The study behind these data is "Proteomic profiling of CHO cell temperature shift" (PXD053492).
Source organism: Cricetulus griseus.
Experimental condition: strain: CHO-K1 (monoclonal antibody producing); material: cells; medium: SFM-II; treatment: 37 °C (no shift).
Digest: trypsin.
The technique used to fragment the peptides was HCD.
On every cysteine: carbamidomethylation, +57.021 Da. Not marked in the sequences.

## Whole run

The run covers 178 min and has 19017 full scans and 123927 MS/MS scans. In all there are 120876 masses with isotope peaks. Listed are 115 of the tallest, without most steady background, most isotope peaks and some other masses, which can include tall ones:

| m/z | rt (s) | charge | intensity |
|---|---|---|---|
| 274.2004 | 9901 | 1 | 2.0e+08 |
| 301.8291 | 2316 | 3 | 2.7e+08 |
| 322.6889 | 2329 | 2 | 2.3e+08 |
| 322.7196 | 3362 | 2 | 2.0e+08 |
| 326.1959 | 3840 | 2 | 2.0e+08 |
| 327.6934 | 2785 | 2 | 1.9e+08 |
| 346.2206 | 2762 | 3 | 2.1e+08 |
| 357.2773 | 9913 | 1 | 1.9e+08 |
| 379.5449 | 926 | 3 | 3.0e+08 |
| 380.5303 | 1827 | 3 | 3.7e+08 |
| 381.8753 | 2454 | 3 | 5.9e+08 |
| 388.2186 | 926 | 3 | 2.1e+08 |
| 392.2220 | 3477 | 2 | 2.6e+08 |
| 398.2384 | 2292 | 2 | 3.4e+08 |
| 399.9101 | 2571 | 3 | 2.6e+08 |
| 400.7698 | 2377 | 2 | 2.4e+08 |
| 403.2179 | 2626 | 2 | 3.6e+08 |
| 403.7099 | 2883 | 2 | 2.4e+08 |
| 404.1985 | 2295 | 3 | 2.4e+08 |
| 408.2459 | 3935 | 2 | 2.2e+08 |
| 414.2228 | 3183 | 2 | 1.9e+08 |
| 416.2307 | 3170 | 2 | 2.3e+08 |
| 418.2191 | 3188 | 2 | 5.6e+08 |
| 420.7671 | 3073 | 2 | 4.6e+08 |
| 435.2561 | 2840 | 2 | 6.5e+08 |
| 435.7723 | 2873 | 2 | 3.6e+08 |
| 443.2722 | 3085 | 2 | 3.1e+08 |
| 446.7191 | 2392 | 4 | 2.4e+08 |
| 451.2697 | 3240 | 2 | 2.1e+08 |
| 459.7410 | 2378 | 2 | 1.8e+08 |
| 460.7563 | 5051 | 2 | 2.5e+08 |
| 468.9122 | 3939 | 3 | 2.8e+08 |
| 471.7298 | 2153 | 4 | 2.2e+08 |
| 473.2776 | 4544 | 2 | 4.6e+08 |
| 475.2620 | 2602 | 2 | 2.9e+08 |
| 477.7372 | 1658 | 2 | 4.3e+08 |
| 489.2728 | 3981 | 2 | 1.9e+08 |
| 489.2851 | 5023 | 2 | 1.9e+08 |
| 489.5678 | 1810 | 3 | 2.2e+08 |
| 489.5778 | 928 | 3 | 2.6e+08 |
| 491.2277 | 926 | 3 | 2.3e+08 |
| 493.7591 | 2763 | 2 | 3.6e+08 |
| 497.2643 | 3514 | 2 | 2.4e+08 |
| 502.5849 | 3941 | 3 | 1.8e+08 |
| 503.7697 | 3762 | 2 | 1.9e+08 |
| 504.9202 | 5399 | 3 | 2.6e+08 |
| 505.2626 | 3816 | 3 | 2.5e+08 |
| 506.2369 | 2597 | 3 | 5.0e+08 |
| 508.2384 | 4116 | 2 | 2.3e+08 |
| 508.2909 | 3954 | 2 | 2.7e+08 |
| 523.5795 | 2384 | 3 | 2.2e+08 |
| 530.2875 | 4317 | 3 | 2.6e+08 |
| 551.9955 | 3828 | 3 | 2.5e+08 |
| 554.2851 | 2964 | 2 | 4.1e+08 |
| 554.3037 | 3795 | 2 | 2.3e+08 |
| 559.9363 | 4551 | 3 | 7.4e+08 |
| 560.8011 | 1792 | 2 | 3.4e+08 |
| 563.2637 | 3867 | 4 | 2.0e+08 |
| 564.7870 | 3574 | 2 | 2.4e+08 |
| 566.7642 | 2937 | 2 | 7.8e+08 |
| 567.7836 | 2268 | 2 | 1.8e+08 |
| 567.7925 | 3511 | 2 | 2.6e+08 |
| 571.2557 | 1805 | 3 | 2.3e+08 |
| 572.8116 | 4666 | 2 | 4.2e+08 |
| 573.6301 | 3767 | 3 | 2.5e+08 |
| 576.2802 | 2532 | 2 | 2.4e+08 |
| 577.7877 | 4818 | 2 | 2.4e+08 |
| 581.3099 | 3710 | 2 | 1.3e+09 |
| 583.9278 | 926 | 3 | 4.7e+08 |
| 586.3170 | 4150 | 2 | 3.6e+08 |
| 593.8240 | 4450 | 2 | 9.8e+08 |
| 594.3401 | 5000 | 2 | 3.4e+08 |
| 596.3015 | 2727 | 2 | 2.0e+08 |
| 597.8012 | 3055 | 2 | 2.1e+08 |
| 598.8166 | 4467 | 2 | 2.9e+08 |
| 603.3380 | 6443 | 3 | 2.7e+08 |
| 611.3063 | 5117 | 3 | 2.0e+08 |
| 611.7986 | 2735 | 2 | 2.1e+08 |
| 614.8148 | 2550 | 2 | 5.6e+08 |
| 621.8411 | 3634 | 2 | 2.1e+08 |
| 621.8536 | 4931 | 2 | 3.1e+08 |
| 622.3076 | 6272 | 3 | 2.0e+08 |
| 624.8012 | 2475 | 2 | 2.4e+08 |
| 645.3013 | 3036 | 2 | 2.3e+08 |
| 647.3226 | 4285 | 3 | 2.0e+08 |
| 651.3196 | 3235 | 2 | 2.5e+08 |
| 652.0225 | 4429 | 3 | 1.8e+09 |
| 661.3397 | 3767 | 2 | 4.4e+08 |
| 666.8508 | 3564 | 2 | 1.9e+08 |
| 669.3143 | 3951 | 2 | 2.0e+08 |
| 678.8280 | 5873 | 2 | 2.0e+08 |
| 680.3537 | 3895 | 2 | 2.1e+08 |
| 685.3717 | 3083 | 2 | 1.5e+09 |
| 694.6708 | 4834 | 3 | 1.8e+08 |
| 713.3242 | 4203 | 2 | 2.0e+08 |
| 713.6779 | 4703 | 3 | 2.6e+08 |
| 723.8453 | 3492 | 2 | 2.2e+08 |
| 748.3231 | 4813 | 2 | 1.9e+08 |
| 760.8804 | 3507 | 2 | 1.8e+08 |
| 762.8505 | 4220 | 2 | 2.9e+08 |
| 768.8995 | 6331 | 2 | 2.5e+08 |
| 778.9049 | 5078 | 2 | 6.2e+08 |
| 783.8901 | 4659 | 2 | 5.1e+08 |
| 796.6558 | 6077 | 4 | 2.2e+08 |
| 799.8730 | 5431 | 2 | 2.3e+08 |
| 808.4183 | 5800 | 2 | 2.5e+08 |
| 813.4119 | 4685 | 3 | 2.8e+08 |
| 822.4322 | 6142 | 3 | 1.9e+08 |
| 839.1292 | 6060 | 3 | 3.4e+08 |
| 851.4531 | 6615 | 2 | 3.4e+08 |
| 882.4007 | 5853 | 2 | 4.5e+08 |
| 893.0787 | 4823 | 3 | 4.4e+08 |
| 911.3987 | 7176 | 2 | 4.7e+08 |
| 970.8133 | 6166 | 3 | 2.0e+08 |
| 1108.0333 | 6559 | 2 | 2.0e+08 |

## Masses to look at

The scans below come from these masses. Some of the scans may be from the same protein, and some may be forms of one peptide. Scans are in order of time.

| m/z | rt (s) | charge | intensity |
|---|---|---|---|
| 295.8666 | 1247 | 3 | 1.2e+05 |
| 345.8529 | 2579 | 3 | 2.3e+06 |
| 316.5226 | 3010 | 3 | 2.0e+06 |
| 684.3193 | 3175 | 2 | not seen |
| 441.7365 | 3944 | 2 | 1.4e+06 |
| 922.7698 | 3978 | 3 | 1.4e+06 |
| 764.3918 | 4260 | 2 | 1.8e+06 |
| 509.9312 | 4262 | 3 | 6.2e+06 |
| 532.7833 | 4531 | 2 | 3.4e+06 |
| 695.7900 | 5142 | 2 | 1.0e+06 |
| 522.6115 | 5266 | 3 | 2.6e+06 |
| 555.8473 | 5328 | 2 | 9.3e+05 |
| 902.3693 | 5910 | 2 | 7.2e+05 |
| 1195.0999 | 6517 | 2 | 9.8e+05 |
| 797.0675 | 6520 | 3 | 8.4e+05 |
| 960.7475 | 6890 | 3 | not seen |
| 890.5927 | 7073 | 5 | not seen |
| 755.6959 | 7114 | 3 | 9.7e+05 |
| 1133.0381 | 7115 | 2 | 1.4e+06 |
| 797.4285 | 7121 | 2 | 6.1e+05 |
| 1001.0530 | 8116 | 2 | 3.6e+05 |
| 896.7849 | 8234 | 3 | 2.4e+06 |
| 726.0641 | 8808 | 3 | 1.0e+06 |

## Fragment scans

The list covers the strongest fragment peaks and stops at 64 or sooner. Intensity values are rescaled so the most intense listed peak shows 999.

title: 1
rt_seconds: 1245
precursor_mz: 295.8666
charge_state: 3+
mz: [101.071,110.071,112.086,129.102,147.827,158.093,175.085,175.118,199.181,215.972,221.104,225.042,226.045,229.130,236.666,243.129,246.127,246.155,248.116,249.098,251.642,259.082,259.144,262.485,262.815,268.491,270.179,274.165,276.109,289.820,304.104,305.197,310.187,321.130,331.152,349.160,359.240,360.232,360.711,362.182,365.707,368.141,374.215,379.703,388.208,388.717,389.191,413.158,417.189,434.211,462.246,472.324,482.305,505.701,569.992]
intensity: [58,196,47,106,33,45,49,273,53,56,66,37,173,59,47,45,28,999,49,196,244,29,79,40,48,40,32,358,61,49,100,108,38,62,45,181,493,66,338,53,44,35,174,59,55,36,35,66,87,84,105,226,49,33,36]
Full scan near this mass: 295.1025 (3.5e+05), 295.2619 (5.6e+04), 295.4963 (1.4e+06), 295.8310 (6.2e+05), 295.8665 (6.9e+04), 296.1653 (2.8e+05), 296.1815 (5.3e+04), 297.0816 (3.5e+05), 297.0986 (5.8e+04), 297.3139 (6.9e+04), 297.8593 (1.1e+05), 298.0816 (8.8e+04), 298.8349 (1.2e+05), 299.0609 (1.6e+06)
Labelled peaks:
175.118: y1 +R
246.155: y2 +A
359.240: y3 +L
158.093: y1-NH3
229.130: y2-NH3
112.086: immonium R-NH3
Candidate: KVVTVLAR
Posterior probability: 0.65
Other candidates: KQRLLAR selected as M+1 (prob. 0.05)
Another sequence also explains some of the peaks.

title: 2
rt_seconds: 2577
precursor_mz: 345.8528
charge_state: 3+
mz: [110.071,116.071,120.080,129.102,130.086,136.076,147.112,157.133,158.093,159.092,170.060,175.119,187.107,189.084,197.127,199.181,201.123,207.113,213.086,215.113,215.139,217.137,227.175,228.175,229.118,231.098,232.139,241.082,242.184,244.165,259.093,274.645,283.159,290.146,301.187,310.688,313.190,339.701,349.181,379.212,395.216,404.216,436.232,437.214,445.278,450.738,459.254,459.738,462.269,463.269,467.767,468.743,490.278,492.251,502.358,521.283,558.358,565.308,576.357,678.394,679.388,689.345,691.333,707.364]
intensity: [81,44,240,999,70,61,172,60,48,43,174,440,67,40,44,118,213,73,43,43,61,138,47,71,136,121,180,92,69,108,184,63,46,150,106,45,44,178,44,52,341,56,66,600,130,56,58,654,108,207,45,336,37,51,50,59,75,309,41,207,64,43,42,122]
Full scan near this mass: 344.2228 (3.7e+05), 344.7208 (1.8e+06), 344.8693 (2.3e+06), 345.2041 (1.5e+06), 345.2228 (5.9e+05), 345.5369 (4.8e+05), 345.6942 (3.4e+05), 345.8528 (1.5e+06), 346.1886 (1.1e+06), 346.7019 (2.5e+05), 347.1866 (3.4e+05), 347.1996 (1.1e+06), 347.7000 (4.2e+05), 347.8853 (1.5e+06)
Labelled peaks:
175.119: y1 +R
290.146: y2 +D
437.214: y3 +F
565.308: y4 +K
283.159: y4++
678.394: y5 +L
339.701: y5++
468.743: y7++ +EE
229.118: b2 +VE
158.093: y1-NH3
274.645: y4-NH3++
395.216: y6-H2O++
459.738: y7-H2O++
201.123: a2
231.098: internal EE-CO
241.082: internal EE-H2O
242.184: internal LK
259.093: internal EE
120.080: immonium F
Candidate: VEELKFDR
Posterior probability: 0.99

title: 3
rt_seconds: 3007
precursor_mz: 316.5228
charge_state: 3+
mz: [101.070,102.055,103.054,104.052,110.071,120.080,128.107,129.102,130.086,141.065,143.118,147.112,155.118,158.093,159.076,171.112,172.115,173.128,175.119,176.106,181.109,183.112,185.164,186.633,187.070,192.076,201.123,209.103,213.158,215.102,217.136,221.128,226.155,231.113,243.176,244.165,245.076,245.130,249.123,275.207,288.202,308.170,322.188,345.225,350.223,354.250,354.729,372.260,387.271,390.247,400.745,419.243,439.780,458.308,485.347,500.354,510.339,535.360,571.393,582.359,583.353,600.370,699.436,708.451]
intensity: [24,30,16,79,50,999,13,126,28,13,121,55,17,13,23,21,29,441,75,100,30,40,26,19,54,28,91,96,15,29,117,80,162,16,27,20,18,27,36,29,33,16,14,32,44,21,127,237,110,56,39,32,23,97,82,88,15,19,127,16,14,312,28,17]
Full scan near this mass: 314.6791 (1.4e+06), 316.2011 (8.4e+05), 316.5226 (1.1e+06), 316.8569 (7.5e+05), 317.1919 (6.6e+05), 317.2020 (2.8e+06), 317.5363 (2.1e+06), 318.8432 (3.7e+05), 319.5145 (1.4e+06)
Labelled peaks:
147.112: y1 +K
275.207: y2 +K
372.260: y3 +P
186.633: y3++
485.347: y4 +L
243.176: y4++
600.370: y5 +D
699.436: y6 +V
350.223: y6++
400.745: y7++ +T
249.123: b2 +FT
129.102: y1-H2O
130.086: y1-NH3
354.250: y3-H2O
582.359: y5-H2O
231.113: b2-H2O
221.128: a2
173.128: internal TV-CO
183.112: internal TV-H2O
201.123: internal TV
215.102: internal VD
226.155: internal PK
120.080: immonium F
Candidate: FTVDLPKK
Posterior probability: 0.99
Apparently also in the isolation window: AVAHILGIR, 3+, precursor 317.20. Ions: b2 171.112, y1 175.119, y2 288.202, y3 345.225, y4 458.308, y5 571.393, y6 708.451

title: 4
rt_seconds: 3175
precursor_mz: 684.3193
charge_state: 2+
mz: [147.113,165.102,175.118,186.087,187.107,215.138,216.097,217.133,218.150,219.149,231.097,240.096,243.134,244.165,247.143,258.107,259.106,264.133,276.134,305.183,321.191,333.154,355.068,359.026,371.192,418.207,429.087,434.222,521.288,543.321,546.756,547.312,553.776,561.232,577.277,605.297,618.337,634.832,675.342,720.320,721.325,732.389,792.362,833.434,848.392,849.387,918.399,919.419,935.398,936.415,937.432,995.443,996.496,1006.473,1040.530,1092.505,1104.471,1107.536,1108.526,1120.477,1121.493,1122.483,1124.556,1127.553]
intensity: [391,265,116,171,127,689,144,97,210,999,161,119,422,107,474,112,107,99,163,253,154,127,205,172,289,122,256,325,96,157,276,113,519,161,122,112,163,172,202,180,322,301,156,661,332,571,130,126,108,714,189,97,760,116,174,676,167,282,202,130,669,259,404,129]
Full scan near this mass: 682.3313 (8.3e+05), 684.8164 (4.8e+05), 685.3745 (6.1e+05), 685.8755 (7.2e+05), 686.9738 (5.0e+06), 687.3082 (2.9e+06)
Labelled peaks:
175.118: y1 +R
605.297: y6
720.320: y7 +D
848.392: y8 +Q
995.443: y9 +F
1092.505: y10 +P
546.756: y10++
276.134: b2 +FQ
259.106: b2-NH3
Candidate: FQPFQDGSSAQR
Posterior probability: 0.90
Apparently also in the isolation window: LEQYTNAIEGTK, 2+, precursor 683.85. Ions: y1 147.113, b2 243.134, y3 305.183, b3 371.192, y4 434.222, y7 732.389, y8 833.434, y9 996.496, y10 1124.556

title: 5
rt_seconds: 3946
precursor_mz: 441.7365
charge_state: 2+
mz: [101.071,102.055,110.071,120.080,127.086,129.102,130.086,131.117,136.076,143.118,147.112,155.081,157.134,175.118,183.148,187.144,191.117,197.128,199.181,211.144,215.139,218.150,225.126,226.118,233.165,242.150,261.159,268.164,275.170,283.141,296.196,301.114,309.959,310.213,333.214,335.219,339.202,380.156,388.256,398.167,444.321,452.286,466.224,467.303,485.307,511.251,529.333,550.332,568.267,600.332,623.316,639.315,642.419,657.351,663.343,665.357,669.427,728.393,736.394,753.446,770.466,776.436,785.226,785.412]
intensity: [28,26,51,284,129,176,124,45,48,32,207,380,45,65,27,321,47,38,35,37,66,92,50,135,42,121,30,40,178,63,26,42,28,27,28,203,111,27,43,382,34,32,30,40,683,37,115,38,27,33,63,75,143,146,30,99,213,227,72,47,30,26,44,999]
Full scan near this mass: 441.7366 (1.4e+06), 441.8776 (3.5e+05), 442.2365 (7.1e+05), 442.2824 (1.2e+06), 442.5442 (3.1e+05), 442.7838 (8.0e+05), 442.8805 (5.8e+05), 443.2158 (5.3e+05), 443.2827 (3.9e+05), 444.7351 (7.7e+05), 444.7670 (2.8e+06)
Labelled peaks:
147.112: y1 +K
218.150: y2 +A
275.170: y3 +G
388.256: y4 +L
485.307: y5 +P
600.332: y6 +D
657.351: y7 +G
728.393: y8 +A
785.412: y9 +G
155.081: b2 +PG
226.118: b3 +A
283.141: b4 +G
398.167: b5 +D
129.102: y1-H2O
130.086: y1-NH3
380.156: b5-H2O
127.086: a2
183.148: internal PL-CO
211.144: internal PL
242.150: internal LGA
268.164: internal PLG
301.114: internal GAGD
339.202: internal PLGA
Candidate: PGAGDPLGAK
Posterior probability: 0.99

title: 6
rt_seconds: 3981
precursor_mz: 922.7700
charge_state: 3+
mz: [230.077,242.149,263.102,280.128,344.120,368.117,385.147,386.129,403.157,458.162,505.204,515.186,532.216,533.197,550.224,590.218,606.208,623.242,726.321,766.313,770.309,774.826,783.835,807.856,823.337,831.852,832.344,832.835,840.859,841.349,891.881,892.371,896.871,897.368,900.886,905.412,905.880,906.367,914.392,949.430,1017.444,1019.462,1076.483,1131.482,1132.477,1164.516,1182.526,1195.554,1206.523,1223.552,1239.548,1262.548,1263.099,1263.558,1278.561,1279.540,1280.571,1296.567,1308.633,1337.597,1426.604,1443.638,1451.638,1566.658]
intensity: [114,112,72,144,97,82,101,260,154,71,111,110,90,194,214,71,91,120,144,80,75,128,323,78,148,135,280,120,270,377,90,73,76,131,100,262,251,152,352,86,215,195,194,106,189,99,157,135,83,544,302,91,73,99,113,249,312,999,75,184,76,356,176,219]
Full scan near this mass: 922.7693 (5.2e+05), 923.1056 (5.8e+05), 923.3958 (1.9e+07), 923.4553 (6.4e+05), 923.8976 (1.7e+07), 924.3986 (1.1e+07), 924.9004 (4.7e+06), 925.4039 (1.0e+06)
Labelled peaks:
1308.633: y11
949.430: y16++
242.149: b2 +LQ
1182.526: b21++
1451.638: y12-NH3
726.321: y12-NH3++
905.412: y15-NH3++
1223.552: b22-NH3++
Candidate: LQEANAQLAEQTCPHDVEMTPVQR selected as M+1
Posterior probability: 0.35

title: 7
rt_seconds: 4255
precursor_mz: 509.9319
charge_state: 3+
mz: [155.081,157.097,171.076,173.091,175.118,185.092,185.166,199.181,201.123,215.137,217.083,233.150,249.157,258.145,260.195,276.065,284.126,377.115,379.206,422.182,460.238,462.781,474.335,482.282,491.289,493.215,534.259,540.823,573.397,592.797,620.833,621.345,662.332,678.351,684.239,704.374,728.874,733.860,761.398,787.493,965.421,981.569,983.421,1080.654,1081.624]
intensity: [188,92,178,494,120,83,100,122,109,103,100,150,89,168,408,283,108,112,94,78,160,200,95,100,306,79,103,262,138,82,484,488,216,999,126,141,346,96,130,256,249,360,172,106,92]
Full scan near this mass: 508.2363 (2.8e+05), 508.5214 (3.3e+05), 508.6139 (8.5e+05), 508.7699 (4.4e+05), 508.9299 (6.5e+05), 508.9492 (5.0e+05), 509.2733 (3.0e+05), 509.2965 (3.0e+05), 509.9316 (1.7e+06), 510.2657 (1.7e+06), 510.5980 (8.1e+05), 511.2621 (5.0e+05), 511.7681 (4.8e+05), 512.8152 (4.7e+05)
Labelled peaks:
260.195: y2 +LK
573.397: y5 +VTL
787.493: y7 +DV
462.781: y8++ +H
981.569: y9 +G
491.289: y9++
540.823: y10++ +V
620.833: y11++ +C
678.351: y12++ +D
728.874: y13++ +T
173.091: b2 +AT
482.282: y9-H2O++
155.081: b2-H2O
157.097: internal VG
201.123: internal VT
215.137: internal TL
217.083: internal TD
276.065: internal DC
Candidate: ATDCVGHDVVTLLK
Posterior probability: 0.99

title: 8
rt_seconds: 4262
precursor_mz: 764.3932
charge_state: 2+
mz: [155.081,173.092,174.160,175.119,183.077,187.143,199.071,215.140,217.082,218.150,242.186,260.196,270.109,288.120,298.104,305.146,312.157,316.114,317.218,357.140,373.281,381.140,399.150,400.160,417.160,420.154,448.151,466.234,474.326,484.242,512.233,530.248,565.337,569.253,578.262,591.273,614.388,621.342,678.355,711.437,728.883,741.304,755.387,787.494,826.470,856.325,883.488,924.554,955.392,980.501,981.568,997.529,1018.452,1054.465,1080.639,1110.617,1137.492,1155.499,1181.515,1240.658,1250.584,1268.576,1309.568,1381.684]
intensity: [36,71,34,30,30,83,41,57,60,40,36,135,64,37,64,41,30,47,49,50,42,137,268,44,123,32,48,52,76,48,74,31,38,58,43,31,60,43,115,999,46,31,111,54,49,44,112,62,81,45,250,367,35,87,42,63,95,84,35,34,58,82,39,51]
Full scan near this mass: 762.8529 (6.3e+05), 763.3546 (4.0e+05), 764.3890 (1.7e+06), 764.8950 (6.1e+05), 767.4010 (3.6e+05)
Same neutral mass as scan 7, in a different charge state and at about the same time. Recurring here: that scan's b2, y2, y7, y9, y12++ and y13++.
Labelled peaks:
260.196: y2 +LK
373.281: y3 +L
474.326: y4 +T
787.494: y7 +DVV
924.554: y8 +H
981.568: y9 +G
1080.639: y10 +V
1240.658: y11 +C
678.355: y12++ +D
728.883: y13++ +T
173.092: b2 +AT
288.120: b3 +D
448.151: b4 +C
741.304: b7 +VGH
856.325: b8 +D
955.392: b9 +V
1054.465: b10 +V
1155.499: b11 +T
578.262: b11++
1268.576: b12 +L
1381.684: b13 +L
242.186: y2-H2O
155.081: b2-H2O
270.109: b3-H2O
1137.492: b11-H2O
569.253: b11-H2O++
1250.584: b12-H2O
420.154: a4
755.387: parent-H2O++
Candidate: ATDCVGHDVVTLLK
Posterior probability: 0.99

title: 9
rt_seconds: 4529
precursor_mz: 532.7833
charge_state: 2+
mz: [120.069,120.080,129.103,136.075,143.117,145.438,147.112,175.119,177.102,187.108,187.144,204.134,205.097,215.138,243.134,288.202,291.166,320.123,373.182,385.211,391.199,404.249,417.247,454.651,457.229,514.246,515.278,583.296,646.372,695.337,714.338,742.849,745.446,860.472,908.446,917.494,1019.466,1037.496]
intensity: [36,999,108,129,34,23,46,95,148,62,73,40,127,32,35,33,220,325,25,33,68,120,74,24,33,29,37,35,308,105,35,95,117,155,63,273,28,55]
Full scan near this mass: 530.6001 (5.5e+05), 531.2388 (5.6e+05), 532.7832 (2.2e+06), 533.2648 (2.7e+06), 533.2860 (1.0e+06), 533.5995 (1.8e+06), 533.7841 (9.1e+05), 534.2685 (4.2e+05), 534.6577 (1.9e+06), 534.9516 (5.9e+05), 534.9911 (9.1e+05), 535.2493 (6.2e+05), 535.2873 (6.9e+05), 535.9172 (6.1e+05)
Labelled peaks:
147.112: y1 +K
204.134: y2 +G
291.166: y3 +S
404.249: y4 +I
646.372: y6 +LE
745.446: y7 +V
860.472: y8 +D
917.494: y9 +G
205.097: b2 +FG
320.123: b3 +D
129.103: y1-H2O
187.108: y2-NH3
515.278: y5-H2O
177.102: a2
215.138: internal LE-CO
243.134: internal LE
385.211: internal GDVL
457.229: internal DVLE
120.080: immonium F
Candidate: FGDVLEISGK
Posterior probability: 0.99
Apparently also in the isolation window: LGFDKENVYDELR, 3+, precursor 533.26. Ions: y1 175.119, y2 288.202, y3 417.247, y5 695.337, y7 908.446, y8 1037.496

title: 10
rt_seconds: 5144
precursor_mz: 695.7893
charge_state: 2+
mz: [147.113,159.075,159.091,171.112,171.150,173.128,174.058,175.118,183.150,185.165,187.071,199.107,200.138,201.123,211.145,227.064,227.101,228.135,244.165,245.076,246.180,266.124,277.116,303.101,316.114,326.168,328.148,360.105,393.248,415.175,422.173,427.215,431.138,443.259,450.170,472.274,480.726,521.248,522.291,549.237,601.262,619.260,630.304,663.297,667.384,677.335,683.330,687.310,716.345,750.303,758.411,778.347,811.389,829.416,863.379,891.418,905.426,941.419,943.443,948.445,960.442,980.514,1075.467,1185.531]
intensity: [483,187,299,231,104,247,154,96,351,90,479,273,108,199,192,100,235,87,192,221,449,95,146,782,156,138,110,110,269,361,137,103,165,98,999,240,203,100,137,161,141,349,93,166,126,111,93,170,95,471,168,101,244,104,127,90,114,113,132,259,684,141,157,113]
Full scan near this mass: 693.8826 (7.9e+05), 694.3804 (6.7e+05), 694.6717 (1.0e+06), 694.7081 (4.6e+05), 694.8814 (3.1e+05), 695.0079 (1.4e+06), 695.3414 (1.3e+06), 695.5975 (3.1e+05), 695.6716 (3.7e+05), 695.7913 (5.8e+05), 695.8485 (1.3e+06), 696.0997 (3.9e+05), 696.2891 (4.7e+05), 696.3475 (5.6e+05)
Labelled peaks:
415.175: y3 +HQM
619.260: y5 +GF
750.303: y6 +M
863.379: y7 +I
960.442: y8 +P
480.726: y8++
1075.467: y9 +D
187.071: b2 +AD
316.114: b3 +E
431.138: b4 +D
159.075: a2
326.168: internal DPI
360.105: internal DED
683.330: internal PIMGFH
Candidate: ADEDPIMGFHQM
Posterior probability: 0.99

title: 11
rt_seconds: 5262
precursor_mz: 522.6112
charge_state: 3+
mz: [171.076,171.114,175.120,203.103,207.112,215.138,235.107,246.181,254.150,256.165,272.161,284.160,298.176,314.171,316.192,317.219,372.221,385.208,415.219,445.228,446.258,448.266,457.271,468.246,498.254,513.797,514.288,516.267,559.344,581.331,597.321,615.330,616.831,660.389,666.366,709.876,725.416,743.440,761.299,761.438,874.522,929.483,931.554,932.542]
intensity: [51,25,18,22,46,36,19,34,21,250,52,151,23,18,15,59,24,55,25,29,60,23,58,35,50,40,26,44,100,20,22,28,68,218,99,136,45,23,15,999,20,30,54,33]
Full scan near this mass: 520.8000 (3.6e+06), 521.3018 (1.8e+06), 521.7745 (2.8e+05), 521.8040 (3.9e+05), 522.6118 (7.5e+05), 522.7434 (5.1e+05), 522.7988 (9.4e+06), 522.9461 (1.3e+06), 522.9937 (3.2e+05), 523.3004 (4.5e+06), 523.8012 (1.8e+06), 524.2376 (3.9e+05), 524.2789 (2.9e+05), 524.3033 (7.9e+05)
Labelled peaks:
175.120: y1 +R
929.483: y8
616.831: y10++ +FR
666.366: y11++ +V
709.876: y12++ +S
235.107: b2 +FS
207.112: a2
Candidate: FSVFRPGVLLCDR
Posterior probability: 0.90

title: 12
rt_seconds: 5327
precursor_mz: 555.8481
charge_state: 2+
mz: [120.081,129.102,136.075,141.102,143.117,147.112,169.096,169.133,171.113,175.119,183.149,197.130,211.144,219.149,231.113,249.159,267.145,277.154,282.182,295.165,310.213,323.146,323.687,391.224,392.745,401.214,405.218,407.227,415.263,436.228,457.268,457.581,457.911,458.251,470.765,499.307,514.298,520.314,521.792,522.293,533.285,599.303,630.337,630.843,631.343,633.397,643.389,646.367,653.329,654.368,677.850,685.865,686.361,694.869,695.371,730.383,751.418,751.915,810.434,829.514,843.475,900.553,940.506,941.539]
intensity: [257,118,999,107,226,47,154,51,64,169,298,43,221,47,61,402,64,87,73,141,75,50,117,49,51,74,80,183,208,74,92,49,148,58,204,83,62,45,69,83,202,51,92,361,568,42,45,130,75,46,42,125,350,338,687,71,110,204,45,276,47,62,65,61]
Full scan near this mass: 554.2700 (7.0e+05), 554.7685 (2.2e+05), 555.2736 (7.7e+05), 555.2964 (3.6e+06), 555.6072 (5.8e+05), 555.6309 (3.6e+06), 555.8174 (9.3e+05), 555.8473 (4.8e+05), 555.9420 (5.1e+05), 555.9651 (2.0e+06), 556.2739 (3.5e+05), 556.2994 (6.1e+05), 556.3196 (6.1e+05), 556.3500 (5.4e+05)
Labelled peaks:
147.112: y1 +K
407.227: y3 +PY
520.314: y4 +L
633.397: y5 +L
829.514: y7 +PV
415.263: y7++
900.553: y8 +A
499.307: y9++ +P
211.144: b2 +LP
282.182: b3 +A
129.102: y1-H2O
183.149: a2
310.213: internal PVL
136.075: immonium Y
Candidate: LPAPVLLPYK
Posterior probability: 0.99

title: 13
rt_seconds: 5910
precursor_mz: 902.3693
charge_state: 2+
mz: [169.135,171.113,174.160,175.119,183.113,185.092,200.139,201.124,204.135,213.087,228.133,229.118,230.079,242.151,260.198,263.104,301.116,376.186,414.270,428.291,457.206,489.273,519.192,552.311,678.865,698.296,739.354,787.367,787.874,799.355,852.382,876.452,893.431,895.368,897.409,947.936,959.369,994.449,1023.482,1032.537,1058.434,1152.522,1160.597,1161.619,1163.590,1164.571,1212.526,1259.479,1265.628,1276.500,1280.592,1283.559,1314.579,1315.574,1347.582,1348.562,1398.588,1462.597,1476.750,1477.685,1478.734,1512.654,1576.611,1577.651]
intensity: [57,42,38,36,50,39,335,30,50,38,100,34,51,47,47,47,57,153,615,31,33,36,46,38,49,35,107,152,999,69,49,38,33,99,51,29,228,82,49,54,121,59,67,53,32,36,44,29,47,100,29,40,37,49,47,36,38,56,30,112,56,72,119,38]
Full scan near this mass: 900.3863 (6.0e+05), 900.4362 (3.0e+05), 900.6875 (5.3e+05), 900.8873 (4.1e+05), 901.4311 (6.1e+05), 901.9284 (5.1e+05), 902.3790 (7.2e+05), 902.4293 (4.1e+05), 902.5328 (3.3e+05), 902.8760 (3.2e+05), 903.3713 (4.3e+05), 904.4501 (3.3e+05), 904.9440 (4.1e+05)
Labelled peaks:
175.119: y1 +R
698.296: y5
799.355: y6 +T
959.369: y7 +C
1058.434: y8 +V
1276.500: y9 +W(+31.99)
1462.597: y11 +DA
1576.611: y12 +N
228.133: b2 +NI
457.206: b4 +ND
895.368: y7-CH4SO
1259.479: y9-NH3
200.139: a2
301.116: internal NDA
Candidate: NINDAW(+31.99)VCTNDM(+15.99)FR
Posterior probability: 0.90

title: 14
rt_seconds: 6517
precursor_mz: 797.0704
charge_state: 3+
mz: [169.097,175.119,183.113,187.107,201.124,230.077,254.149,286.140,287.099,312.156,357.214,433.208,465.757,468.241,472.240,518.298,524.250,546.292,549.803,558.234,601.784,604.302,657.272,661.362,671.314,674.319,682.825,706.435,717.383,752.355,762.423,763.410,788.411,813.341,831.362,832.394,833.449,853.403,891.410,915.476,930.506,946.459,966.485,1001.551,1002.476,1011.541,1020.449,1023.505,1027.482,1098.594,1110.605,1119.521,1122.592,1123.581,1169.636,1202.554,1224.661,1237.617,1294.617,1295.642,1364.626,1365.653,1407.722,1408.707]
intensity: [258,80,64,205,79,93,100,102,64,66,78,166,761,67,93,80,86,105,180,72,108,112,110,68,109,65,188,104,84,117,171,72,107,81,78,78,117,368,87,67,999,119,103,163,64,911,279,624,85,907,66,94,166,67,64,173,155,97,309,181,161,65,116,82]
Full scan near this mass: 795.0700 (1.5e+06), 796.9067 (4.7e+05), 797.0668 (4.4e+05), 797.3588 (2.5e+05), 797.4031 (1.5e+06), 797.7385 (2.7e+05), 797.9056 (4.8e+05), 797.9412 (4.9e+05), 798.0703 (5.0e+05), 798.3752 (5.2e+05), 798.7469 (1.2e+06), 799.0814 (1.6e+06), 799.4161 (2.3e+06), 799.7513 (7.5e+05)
Labelled peaks:
661.362: y5
762.423: y6 +T
833.449: y7 +A
930.506: y8 +P
465.757: y8++
1001.551: y9 +A
1098.594: y10 +P
549.803: y10++
1169.636: y11 +A
433.208: b4
546.292: b5 +I
891.410: b8 +SEE
1020.449: b9 +E
1119.521: b10 +V
1202.554: b11-H2O
518.298: a5
558.234: internal PATCQ
671.314: internal PATCQI
Candidate: LGFDISEEEVTAPAPATCQILK
Posterior probability: 0.99
Apparently also in the isolation window: SVLGDVGITEVFSDR, 2+, precursor 797.40. Ions: y1 175.119, b2 187.107, b4 357.214, b5 472.240, y4 524.250, y6 752.355, y7 853.403, y8 966.485, y9 1023.505

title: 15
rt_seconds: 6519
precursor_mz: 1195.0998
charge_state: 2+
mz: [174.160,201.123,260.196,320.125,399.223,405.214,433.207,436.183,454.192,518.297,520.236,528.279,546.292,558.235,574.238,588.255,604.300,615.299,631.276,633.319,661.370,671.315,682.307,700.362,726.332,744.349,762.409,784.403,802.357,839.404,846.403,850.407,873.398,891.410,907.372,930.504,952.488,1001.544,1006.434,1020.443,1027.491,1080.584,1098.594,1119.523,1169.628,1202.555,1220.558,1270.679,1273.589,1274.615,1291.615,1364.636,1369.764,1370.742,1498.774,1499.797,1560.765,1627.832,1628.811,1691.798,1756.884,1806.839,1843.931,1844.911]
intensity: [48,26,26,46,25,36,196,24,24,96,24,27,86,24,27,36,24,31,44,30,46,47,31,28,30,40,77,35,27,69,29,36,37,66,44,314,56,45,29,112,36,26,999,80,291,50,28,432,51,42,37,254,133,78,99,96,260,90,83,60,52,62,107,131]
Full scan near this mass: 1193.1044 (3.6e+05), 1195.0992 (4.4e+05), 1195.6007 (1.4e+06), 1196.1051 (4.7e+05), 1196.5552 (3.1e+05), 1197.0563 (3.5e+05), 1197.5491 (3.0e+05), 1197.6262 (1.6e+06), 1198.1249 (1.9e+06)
Same neutral mass as scan 14, in a different charge state and at about the same time. The peaks in common include that scan's b9, b10, y5, y6, y8, y9, y10 and y11.
Labelled peaks:
260.196: y2 +LK
661.370: y5 +CQI
762.409: y6 +T
930.504: y8 +PA
1001.544: y9 +A
1098.594: y10 +P
1169.628: y11 +A
1270.679: y12 +T
1369.764: y13 +V
1498.774: y14 +E
1627.832: y15 +E
1756.884: y16 +E
1843.931: y17 +S
433.207: b4
546.292: b5 +I
633.319: b6 +S
891.410: b8 +EE
1020.443: b9 +E
1119.523: b10 +V
1220.558: b11 +T
1291.615: b12 +A
1080.584: y10-H2O
1027.491: y19-H2O++
528.279: b5-H2O
744.349: b7-H2O
873.398: b8-H2O
1202.555: b11-H2O
1273.589: b12-H2O
405.214: a4
518.297: a5
201.123: internal IS
320.125: internal GFD
558.235: internal PATCQ
671.315: internal PATCQI
Candidate: LGFDISEEEVTAPAPATCQILK
Posterior probability: 0.99

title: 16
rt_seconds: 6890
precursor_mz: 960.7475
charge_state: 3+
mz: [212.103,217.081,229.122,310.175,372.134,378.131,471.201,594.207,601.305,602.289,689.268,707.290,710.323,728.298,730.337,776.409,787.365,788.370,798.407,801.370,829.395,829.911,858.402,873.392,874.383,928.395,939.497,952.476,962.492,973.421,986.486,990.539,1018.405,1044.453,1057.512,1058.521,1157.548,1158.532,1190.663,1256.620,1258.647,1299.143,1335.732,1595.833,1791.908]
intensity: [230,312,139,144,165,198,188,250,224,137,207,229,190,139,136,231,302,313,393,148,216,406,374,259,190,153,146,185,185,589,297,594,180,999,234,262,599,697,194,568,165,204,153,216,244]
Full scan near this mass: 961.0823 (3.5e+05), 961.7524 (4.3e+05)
Labelled peaks:
310.175: y2 +YK
601.305: y5 +GFS
730.337: y6 +E
787.365: y7 +G
858.402: y8 +A
973.421: y9 +D
1044.453: y10 +A
1157.548: y11 +I
1256.620: y12 +V
217.081: b2 +SE
594.207: b5 +FDD
707.290: b6 +I
689.268: b6-H2O
372.134: internal PNC
378.131: internal FDD
471.201: internal PNCV
Candidate: SEFDDIDMSNPNCVVIADAGEGFSYK
Posterior probability: 0.90

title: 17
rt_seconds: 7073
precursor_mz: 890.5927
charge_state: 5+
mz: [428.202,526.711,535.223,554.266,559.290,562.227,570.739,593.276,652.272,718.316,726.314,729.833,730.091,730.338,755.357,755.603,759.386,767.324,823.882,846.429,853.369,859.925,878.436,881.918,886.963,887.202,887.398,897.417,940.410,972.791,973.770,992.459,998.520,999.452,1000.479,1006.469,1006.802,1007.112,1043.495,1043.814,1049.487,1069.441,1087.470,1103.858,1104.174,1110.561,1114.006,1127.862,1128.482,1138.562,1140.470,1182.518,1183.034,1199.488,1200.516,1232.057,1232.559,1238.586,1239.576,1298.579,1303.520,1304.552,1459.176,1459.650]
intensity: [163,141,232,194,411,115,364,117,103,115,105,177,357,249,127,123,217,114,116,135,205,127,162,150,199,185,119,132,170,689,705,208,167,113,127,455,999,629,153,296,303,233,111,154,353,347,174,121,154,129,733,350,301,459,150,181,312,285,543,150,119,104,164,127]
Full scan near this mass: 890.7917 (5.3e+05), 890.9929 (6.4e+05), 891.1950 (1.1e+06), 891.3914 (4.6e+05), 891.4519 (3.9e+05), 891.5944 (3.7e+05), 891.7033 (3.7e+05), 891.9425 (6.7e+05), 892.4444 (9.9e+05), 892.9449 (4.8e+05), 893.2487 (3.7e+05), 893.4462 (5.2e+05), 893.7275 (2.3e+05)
Labelled peaks:
554.266: y4
726.314: y6 +GD
1128.482: y9 +ECL
1199.488: y10 +A
1298.579: y11 +V
718.316: y12++ +H
1114.006: y20++
1182.518: y21++ +H
1232.057: y22++ +V
897.417: y24+++ +NI
972.791: y26+++ +PE
1006.469: y27+++ +T
1049.487: y28+++ +E
593.276: b5
853.369: b7 +ME
940.410: b8 +S
1069.441: b9 +E
535.223: b9++
1140.470: b10 +A
570.739: b10++
1303.520: b11 +Y
652.272: b11++
767.324: b13++ +ET
526.711: b9-NH3++
562.227: b10-NH3++
887.202: parent-NH3^5
887.398: parent-NH3^5 isotope
1006.802: y27+++ isotope
1232.559: y22++ isotope
Candidate: NQNVHMESEAYETPENIVHGSGSQLFDHVAECLGDFMEK
Posterior probability: 0.90

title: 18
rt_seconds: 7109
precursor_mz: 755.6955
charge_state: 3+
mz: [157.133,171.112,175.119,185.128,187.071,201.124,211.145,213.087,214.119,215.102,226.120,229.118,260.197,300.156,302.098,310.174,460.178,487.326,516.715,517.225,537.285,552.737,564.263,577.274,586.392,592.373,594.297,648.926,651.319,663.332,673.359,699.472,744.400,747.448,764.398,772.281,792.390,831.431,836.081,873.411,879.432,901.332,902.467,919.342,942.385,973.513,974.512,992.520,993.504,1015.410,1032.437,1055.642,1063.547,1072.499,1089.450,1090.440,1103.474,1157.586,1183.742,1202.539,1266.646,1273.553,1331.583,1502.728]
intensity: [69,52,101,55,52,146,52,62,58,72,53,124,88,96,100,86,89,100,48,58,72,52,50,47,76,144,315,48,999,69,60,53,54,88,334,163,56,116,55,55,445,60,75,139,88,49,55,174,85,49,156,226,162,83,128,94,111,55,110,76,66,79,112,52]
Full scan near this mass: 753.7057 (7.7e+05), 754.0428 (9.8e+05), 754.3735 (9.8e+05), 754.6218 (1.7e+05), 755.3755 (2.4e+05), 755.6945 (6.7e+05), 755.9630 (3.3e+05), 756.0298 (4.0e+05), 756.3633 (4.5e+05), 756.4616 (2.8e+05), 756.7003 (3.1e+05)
Labelled peaks:
175.119: y1 +R
537.285: y4 +TNF
594.297: y5 +G
651.319: y6 +G
764.398: y7 +L
879.432: y8 +D
992.520: y9 +L
1063.547: y10 +A
171.112: b2 +GI
942.385: b10
1089.450: b11 +F
1202.539: b12 +L
1273.553: b13 +A
577.274: y5-NH3
974.512: y9-H2O
157.133: internal LA-CO
185.128: internal LA
201.124: internal LD-CO
211.145: internal IP
213.087: internal PD
229.118: internal LD
300.156: internal ALD
Candidate: GIPDGSENGDFLALDLGGTNFR
Posterior probability: 0.99

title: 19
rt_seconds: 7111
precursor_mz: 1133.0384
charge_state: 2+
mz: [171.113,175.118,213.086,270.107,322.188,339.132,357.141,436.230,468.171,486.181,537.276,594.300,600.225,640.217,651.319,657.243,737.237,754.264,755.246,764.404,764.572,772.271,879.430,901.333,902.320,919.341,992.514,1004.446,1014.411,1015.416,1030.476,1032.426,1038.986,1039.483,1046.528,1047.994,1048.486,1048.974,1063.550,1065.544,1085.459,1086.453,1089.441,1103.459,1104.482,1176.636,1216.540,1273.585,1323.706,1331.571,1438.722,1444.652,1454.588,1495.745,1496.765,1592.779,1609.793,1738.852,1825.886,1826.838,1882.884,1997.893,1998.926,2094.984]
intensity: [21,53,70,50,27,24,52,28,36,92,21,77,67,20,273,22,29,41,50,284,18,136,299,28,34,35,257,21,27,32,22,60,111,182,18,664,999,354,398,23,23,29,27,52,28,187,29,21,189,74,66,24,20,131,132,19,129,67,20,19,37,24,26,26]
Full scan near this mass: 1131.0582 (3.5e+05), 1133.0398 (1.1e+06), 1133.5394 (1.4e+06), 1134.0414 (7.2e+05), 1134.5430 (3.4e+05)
The same neutral mass as scan 18, in a different charge state and at about the same time. The peaks in common include that scan's y1, y4, y5, y6, y7, y8, y9 and y10.
Labelled peaks:
175.118: y1 +R
322.188: y2 +F
436.230: y3 +N
537.276: y4 +T
594.300: y5 +G
651.319: y6 +G
764.404: y7 +L
879.430: y8 +D
992.514: y9 +L
1063.550: y10 +A
1176.636: y11 +L
1323.706: y12 +F
1438.722: y13 +D
1495.745: y14 +G
1609.793: y15 +N
1738.852: y16 +E
1825.886: y17 +S
1882.884: y18 +G
1997.893: y19 +D
2094.984: y20 +P
1047.994: y20++
171.113: b2 +GI
1089.441: b11
1273.585: b13 +LA
1046.528: y10-NH3
1592.779: y15-NH3
1038.986: y20-H2O++
1039.483: y20-NH3++
213.086: internal PD
270.107: internal PDG
357.141: internal PDGS
486.181: internal PDGSE
600.225: internal PDGSEN
1048.486: y20++ isotope
Candidate: GIPDGSENGDFLALDLGGTNFR
Posterior probability: 0.99

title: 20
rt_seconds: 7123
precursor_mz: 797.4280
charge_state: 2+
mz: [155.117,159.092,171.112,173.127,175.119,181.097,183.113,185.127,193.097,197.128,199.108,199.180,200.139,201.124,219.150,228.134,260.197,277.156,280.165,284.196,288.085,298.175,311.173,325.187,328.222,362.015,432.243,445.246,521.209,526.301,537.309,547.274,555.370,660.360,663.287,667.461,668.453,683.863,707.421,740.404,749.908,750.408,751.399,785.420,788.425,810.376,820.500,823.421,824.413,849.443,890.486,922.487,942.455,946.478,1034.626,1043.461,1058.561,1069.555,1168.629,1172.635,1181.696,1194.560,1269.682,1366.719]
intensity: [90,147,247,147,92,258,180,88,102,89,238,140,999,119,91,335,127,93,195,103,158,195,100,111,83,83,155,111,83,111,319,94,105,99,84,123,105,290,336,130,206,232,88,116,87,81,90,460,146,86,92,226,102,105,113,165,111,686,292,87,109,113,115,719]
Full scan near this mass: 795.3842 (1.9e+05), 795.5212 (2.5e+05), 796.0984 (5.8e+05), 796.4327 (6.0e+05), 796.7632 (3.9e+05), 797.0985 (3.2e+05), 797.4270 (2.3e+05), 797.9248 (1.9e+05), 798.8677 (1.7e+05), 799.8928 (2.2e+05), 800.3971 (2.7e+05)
Labelled peaks:
260.197: y2 +IK
432.243: y4 +GD
547.274: y5 +D
660.360: y6 +L
823.421: y7 +Y
922.487: y8 +V
1069.555: y9 +F
1168.629: y10 +V
1269.682: y11 +T
1366.719: y12 +P
683.863: y12++
740.404: y13++ +L
228.134: b2 +NL
325.187: b3 +P
200.139: a2
788.425: parent-H2O++
171.112: internal PT-CO
173.127: internal TV-CO
181.097: internal PT-H2O
183.113: internal TV-H2O
199.108: internal PT
201.124: internal TV
277.156: internal YL
280.165: internal PTV-H2O
298.175: internal PTV
445.246: internal PTVF
Candidate: NLPTVFVYLDGDIK
Posterior probability: 0.99

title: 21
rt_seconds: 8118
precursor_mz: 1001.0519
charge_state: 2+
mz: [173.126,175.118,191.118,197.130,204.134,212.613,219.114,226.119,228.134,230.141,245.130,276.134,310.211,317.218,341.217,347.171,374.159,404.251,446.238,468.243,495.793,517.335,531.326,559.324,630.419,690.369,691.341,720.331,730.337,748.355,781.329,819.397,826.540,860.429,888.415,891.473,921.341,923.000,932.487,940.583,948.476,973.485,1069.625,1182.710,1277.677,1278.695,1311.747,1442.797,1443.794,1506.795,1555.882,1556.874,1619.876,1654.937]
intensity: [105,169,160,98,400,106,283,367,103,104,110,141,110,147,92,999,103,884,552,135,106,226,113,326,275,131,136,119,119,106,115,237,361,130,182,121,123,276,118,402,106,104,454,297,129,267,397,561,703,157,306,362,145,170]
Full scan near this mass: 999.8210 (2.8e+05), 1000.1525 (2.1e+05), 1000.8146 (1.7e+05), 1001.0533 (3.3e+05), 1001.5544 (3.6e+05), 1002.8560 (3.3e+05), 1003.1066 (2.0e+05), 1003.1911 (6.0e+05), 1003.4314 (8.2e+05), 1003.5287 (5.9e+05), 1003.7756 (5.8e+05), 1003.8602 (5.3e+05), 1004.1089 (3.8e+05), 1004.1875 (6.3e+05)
Labelled peaks:
204.134: y2 +GK
317.218: y3 +L
404.251: y4 +S
517.335: y5 +I
630.419: y6 +L
826.540: y8 +PV
940.583: y9 +N
1069.625: y10 +E
1182.710: y11 +L
1311.747: y12 +E
1442.797: y13 +M
1555.882: y14 +L
1654.937: y15 +V
219.114: b2 +AF
347.171: b3 +Q
446.238: b4 +V
559.324: b5 +L
690.369: b6 +M
819.397: b7 +E
932.487: b8 +L
191.118: a2
531.326: a5
197.130: internal PV
228.134: internal QV
245.130: internal LM
276.134: internal FQ
310.211: internal PVL
341.217: internal QVL
1443.794: y13 isotope
1556.874: y14 isotope
Candidate: AFQVLMELENPVLISLGK
Posterior probability: 0.99

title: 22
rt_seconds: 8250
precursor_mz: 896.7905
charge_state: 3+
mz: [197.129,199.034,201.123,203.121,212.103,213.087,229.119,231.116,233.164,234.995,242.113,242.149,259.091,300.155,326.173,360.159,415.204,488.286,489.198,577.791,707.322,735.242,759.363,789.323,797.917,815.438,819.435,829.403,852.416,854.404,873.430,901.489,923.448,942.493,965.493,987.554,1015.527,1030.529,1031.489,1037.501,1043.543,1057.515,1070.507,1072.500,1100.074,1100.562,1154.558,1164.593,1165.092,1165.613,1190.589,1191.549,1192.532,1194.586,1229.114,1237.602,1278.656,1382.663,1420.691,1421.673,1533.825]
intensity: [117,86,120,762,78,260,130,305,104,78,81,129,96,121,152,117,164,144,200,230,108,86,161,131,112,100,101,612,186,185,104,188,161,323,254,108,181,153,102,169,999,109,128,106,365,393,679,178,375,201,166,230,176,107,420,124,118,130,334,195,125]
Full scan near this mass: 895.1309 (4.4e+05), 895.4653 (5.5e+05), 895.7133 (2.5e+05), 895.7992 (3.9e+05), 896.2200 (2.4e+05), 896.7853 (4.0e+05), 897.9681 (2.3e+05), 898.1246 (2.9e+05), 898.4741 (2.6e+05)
Labelled peaks: nothing assigned
Candidate: no peptide assigned

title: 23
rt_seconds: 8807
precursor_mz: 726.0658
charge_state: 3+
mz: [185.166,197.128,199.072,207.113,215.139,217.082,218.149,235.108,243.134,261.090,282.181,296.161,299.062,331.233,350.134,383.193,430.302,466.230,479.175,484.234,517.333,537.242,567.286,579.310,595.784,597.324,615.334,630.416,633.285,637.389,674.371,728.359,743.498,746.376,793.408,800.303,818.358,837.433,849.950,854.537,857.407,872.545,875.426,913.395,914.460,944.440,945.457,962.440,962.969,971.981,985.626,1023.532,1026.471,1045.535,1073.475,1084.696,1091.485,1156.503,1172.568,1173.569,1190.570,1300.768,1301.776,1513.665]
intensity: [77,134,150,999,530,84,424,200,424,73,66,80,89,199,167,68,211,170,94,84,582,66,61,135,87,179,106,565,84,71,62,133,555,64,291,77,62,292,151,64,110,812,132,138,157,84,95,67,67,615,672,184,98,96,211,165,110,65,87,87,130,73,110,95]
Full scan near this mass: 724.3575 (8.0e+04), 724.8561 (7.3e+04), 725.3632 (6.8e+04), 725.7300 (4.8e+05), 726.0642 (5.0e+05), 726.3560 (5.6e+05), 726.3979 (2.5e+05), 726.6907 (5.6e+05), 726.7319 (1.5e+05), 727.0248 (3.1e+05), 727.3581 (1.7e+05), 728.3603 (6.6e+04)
Labelled peaks: nothing assigned
Candidate: unknown

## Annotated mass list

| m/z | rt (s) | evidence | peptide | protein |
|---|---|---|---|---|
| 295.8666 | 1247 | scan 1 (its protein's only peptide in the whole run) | KVVTVLAR (uncertain) | Dbh, if the peptide is right (rests on one peptide) |
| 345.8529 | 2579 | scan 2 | VEELKFDR | Protein HTATIP2 (A0A061IB05) |
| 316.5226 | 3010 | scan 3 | FTVDLPKK | Etf1 |
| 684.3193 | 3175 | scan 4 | FQPFQDGSSAQR | Mms19 |
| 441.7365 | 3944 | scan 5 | PGAGDPLGAK | Cytochrome c oxidase assembly factor 3 (G3HLY8) |
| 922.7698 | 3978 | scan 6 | LQEANAQLAEQTCPHDVEMTPVQR selected as M+1 (only a guess) | Llgl1, if the peptide is right |
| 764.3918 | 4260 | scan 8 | ATDCVGHDVVTLLK | hexokinase (G3H6T5) |
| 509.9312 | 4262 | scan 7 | ATDCVGHDVVTLLK | hexokinase (G3H6T5) |
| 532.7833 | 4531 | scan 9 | FGDVLEISGK | Pdcl3 |
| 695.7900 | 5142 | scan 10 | ADEDPIMGFHQM | Nutf2 |
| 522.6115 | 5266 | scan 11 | FSVFRPGVLLCDR | Protein HTATIP2 (A0A061IB05) |
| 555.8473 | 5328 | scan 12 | LPAPVLLPYK | Mms19 |
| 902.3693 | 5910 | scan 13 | NINDAW(+31.99)VCTNDM(+15.99)FR | Nutf2 |
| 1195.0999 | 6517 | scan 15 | LGFDISEEEVTAPAPATCQILK | Lhpp |
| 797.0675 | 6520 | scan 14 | LGFDISEEEVTAPAPATCQILK | Lhpp |
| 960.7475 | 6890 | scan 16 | SEFDDIDMSNPNCVVIADAGEGFSYK | Lhpp |
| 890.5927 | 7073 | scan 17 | NQNVHMESEAYETPENIVHGSGSQLFDHVAECLGDFMEK | hexokinase (G3H6T5) |
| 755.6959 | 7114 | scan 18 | GIPDGSENGDFLALDLGGTNFR | hexokinase (G3H6T5) |
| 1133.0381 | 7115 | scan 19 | GIPDGSENGDFLALDLGGTNFR | hexokinase (G3H6T5) |
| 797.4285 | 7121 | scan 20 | NLPTVFVYLDGDIK | Pdcl3 |
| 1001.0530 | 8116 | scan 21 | AFQVLMELENPVLISLGK | Lhpp |
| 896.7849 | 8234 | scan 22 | unlabelled | - |
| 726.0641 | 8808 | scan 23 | unlabelled | - |

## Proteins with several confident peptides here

- Scans 2 and 11: 2 peptides of Protein HTATIP2 (H671_3g10108, A0A061IB05). These scans cover residues 187-207 of its 476 residues.
- Scans 4 and 12: 2 peptides of MMS19 nucleotide excision repair protein (Mms19, A0A8C2MUL4). These scans cover residues 702-713 and 985-994 of its 1031 residues.
- Scans 7, 8, 17, 18 and 19: 3 peptides of hexokinase (I79_006054, G3H6T5). These scans cover residues 102-140, 518-539 and 625-638 of its 917 residues.
- Scans 9 and 20: 2 peptides of Phosducin-like protein 3 (Pdcl3, G3HHK4). These scans cover residues 93-102 and 164-177 of its 241 residues.
- Scans 10 and 13: 2 peptides of Nuclear transport factor 2 (Nutf2, G3HKX2). These scans cover residues 91-102 and 107-120 of its 127 residues.
- Scans 14, 15, 16 and 21: 3 peptides of Phospholysine phosphohistidine inorganic pyrophosphate phosphatase (Lhpp, A0A8C2MTG4). These scans cover residues 71-92, 108-133 and 138-155 of its 270 residues.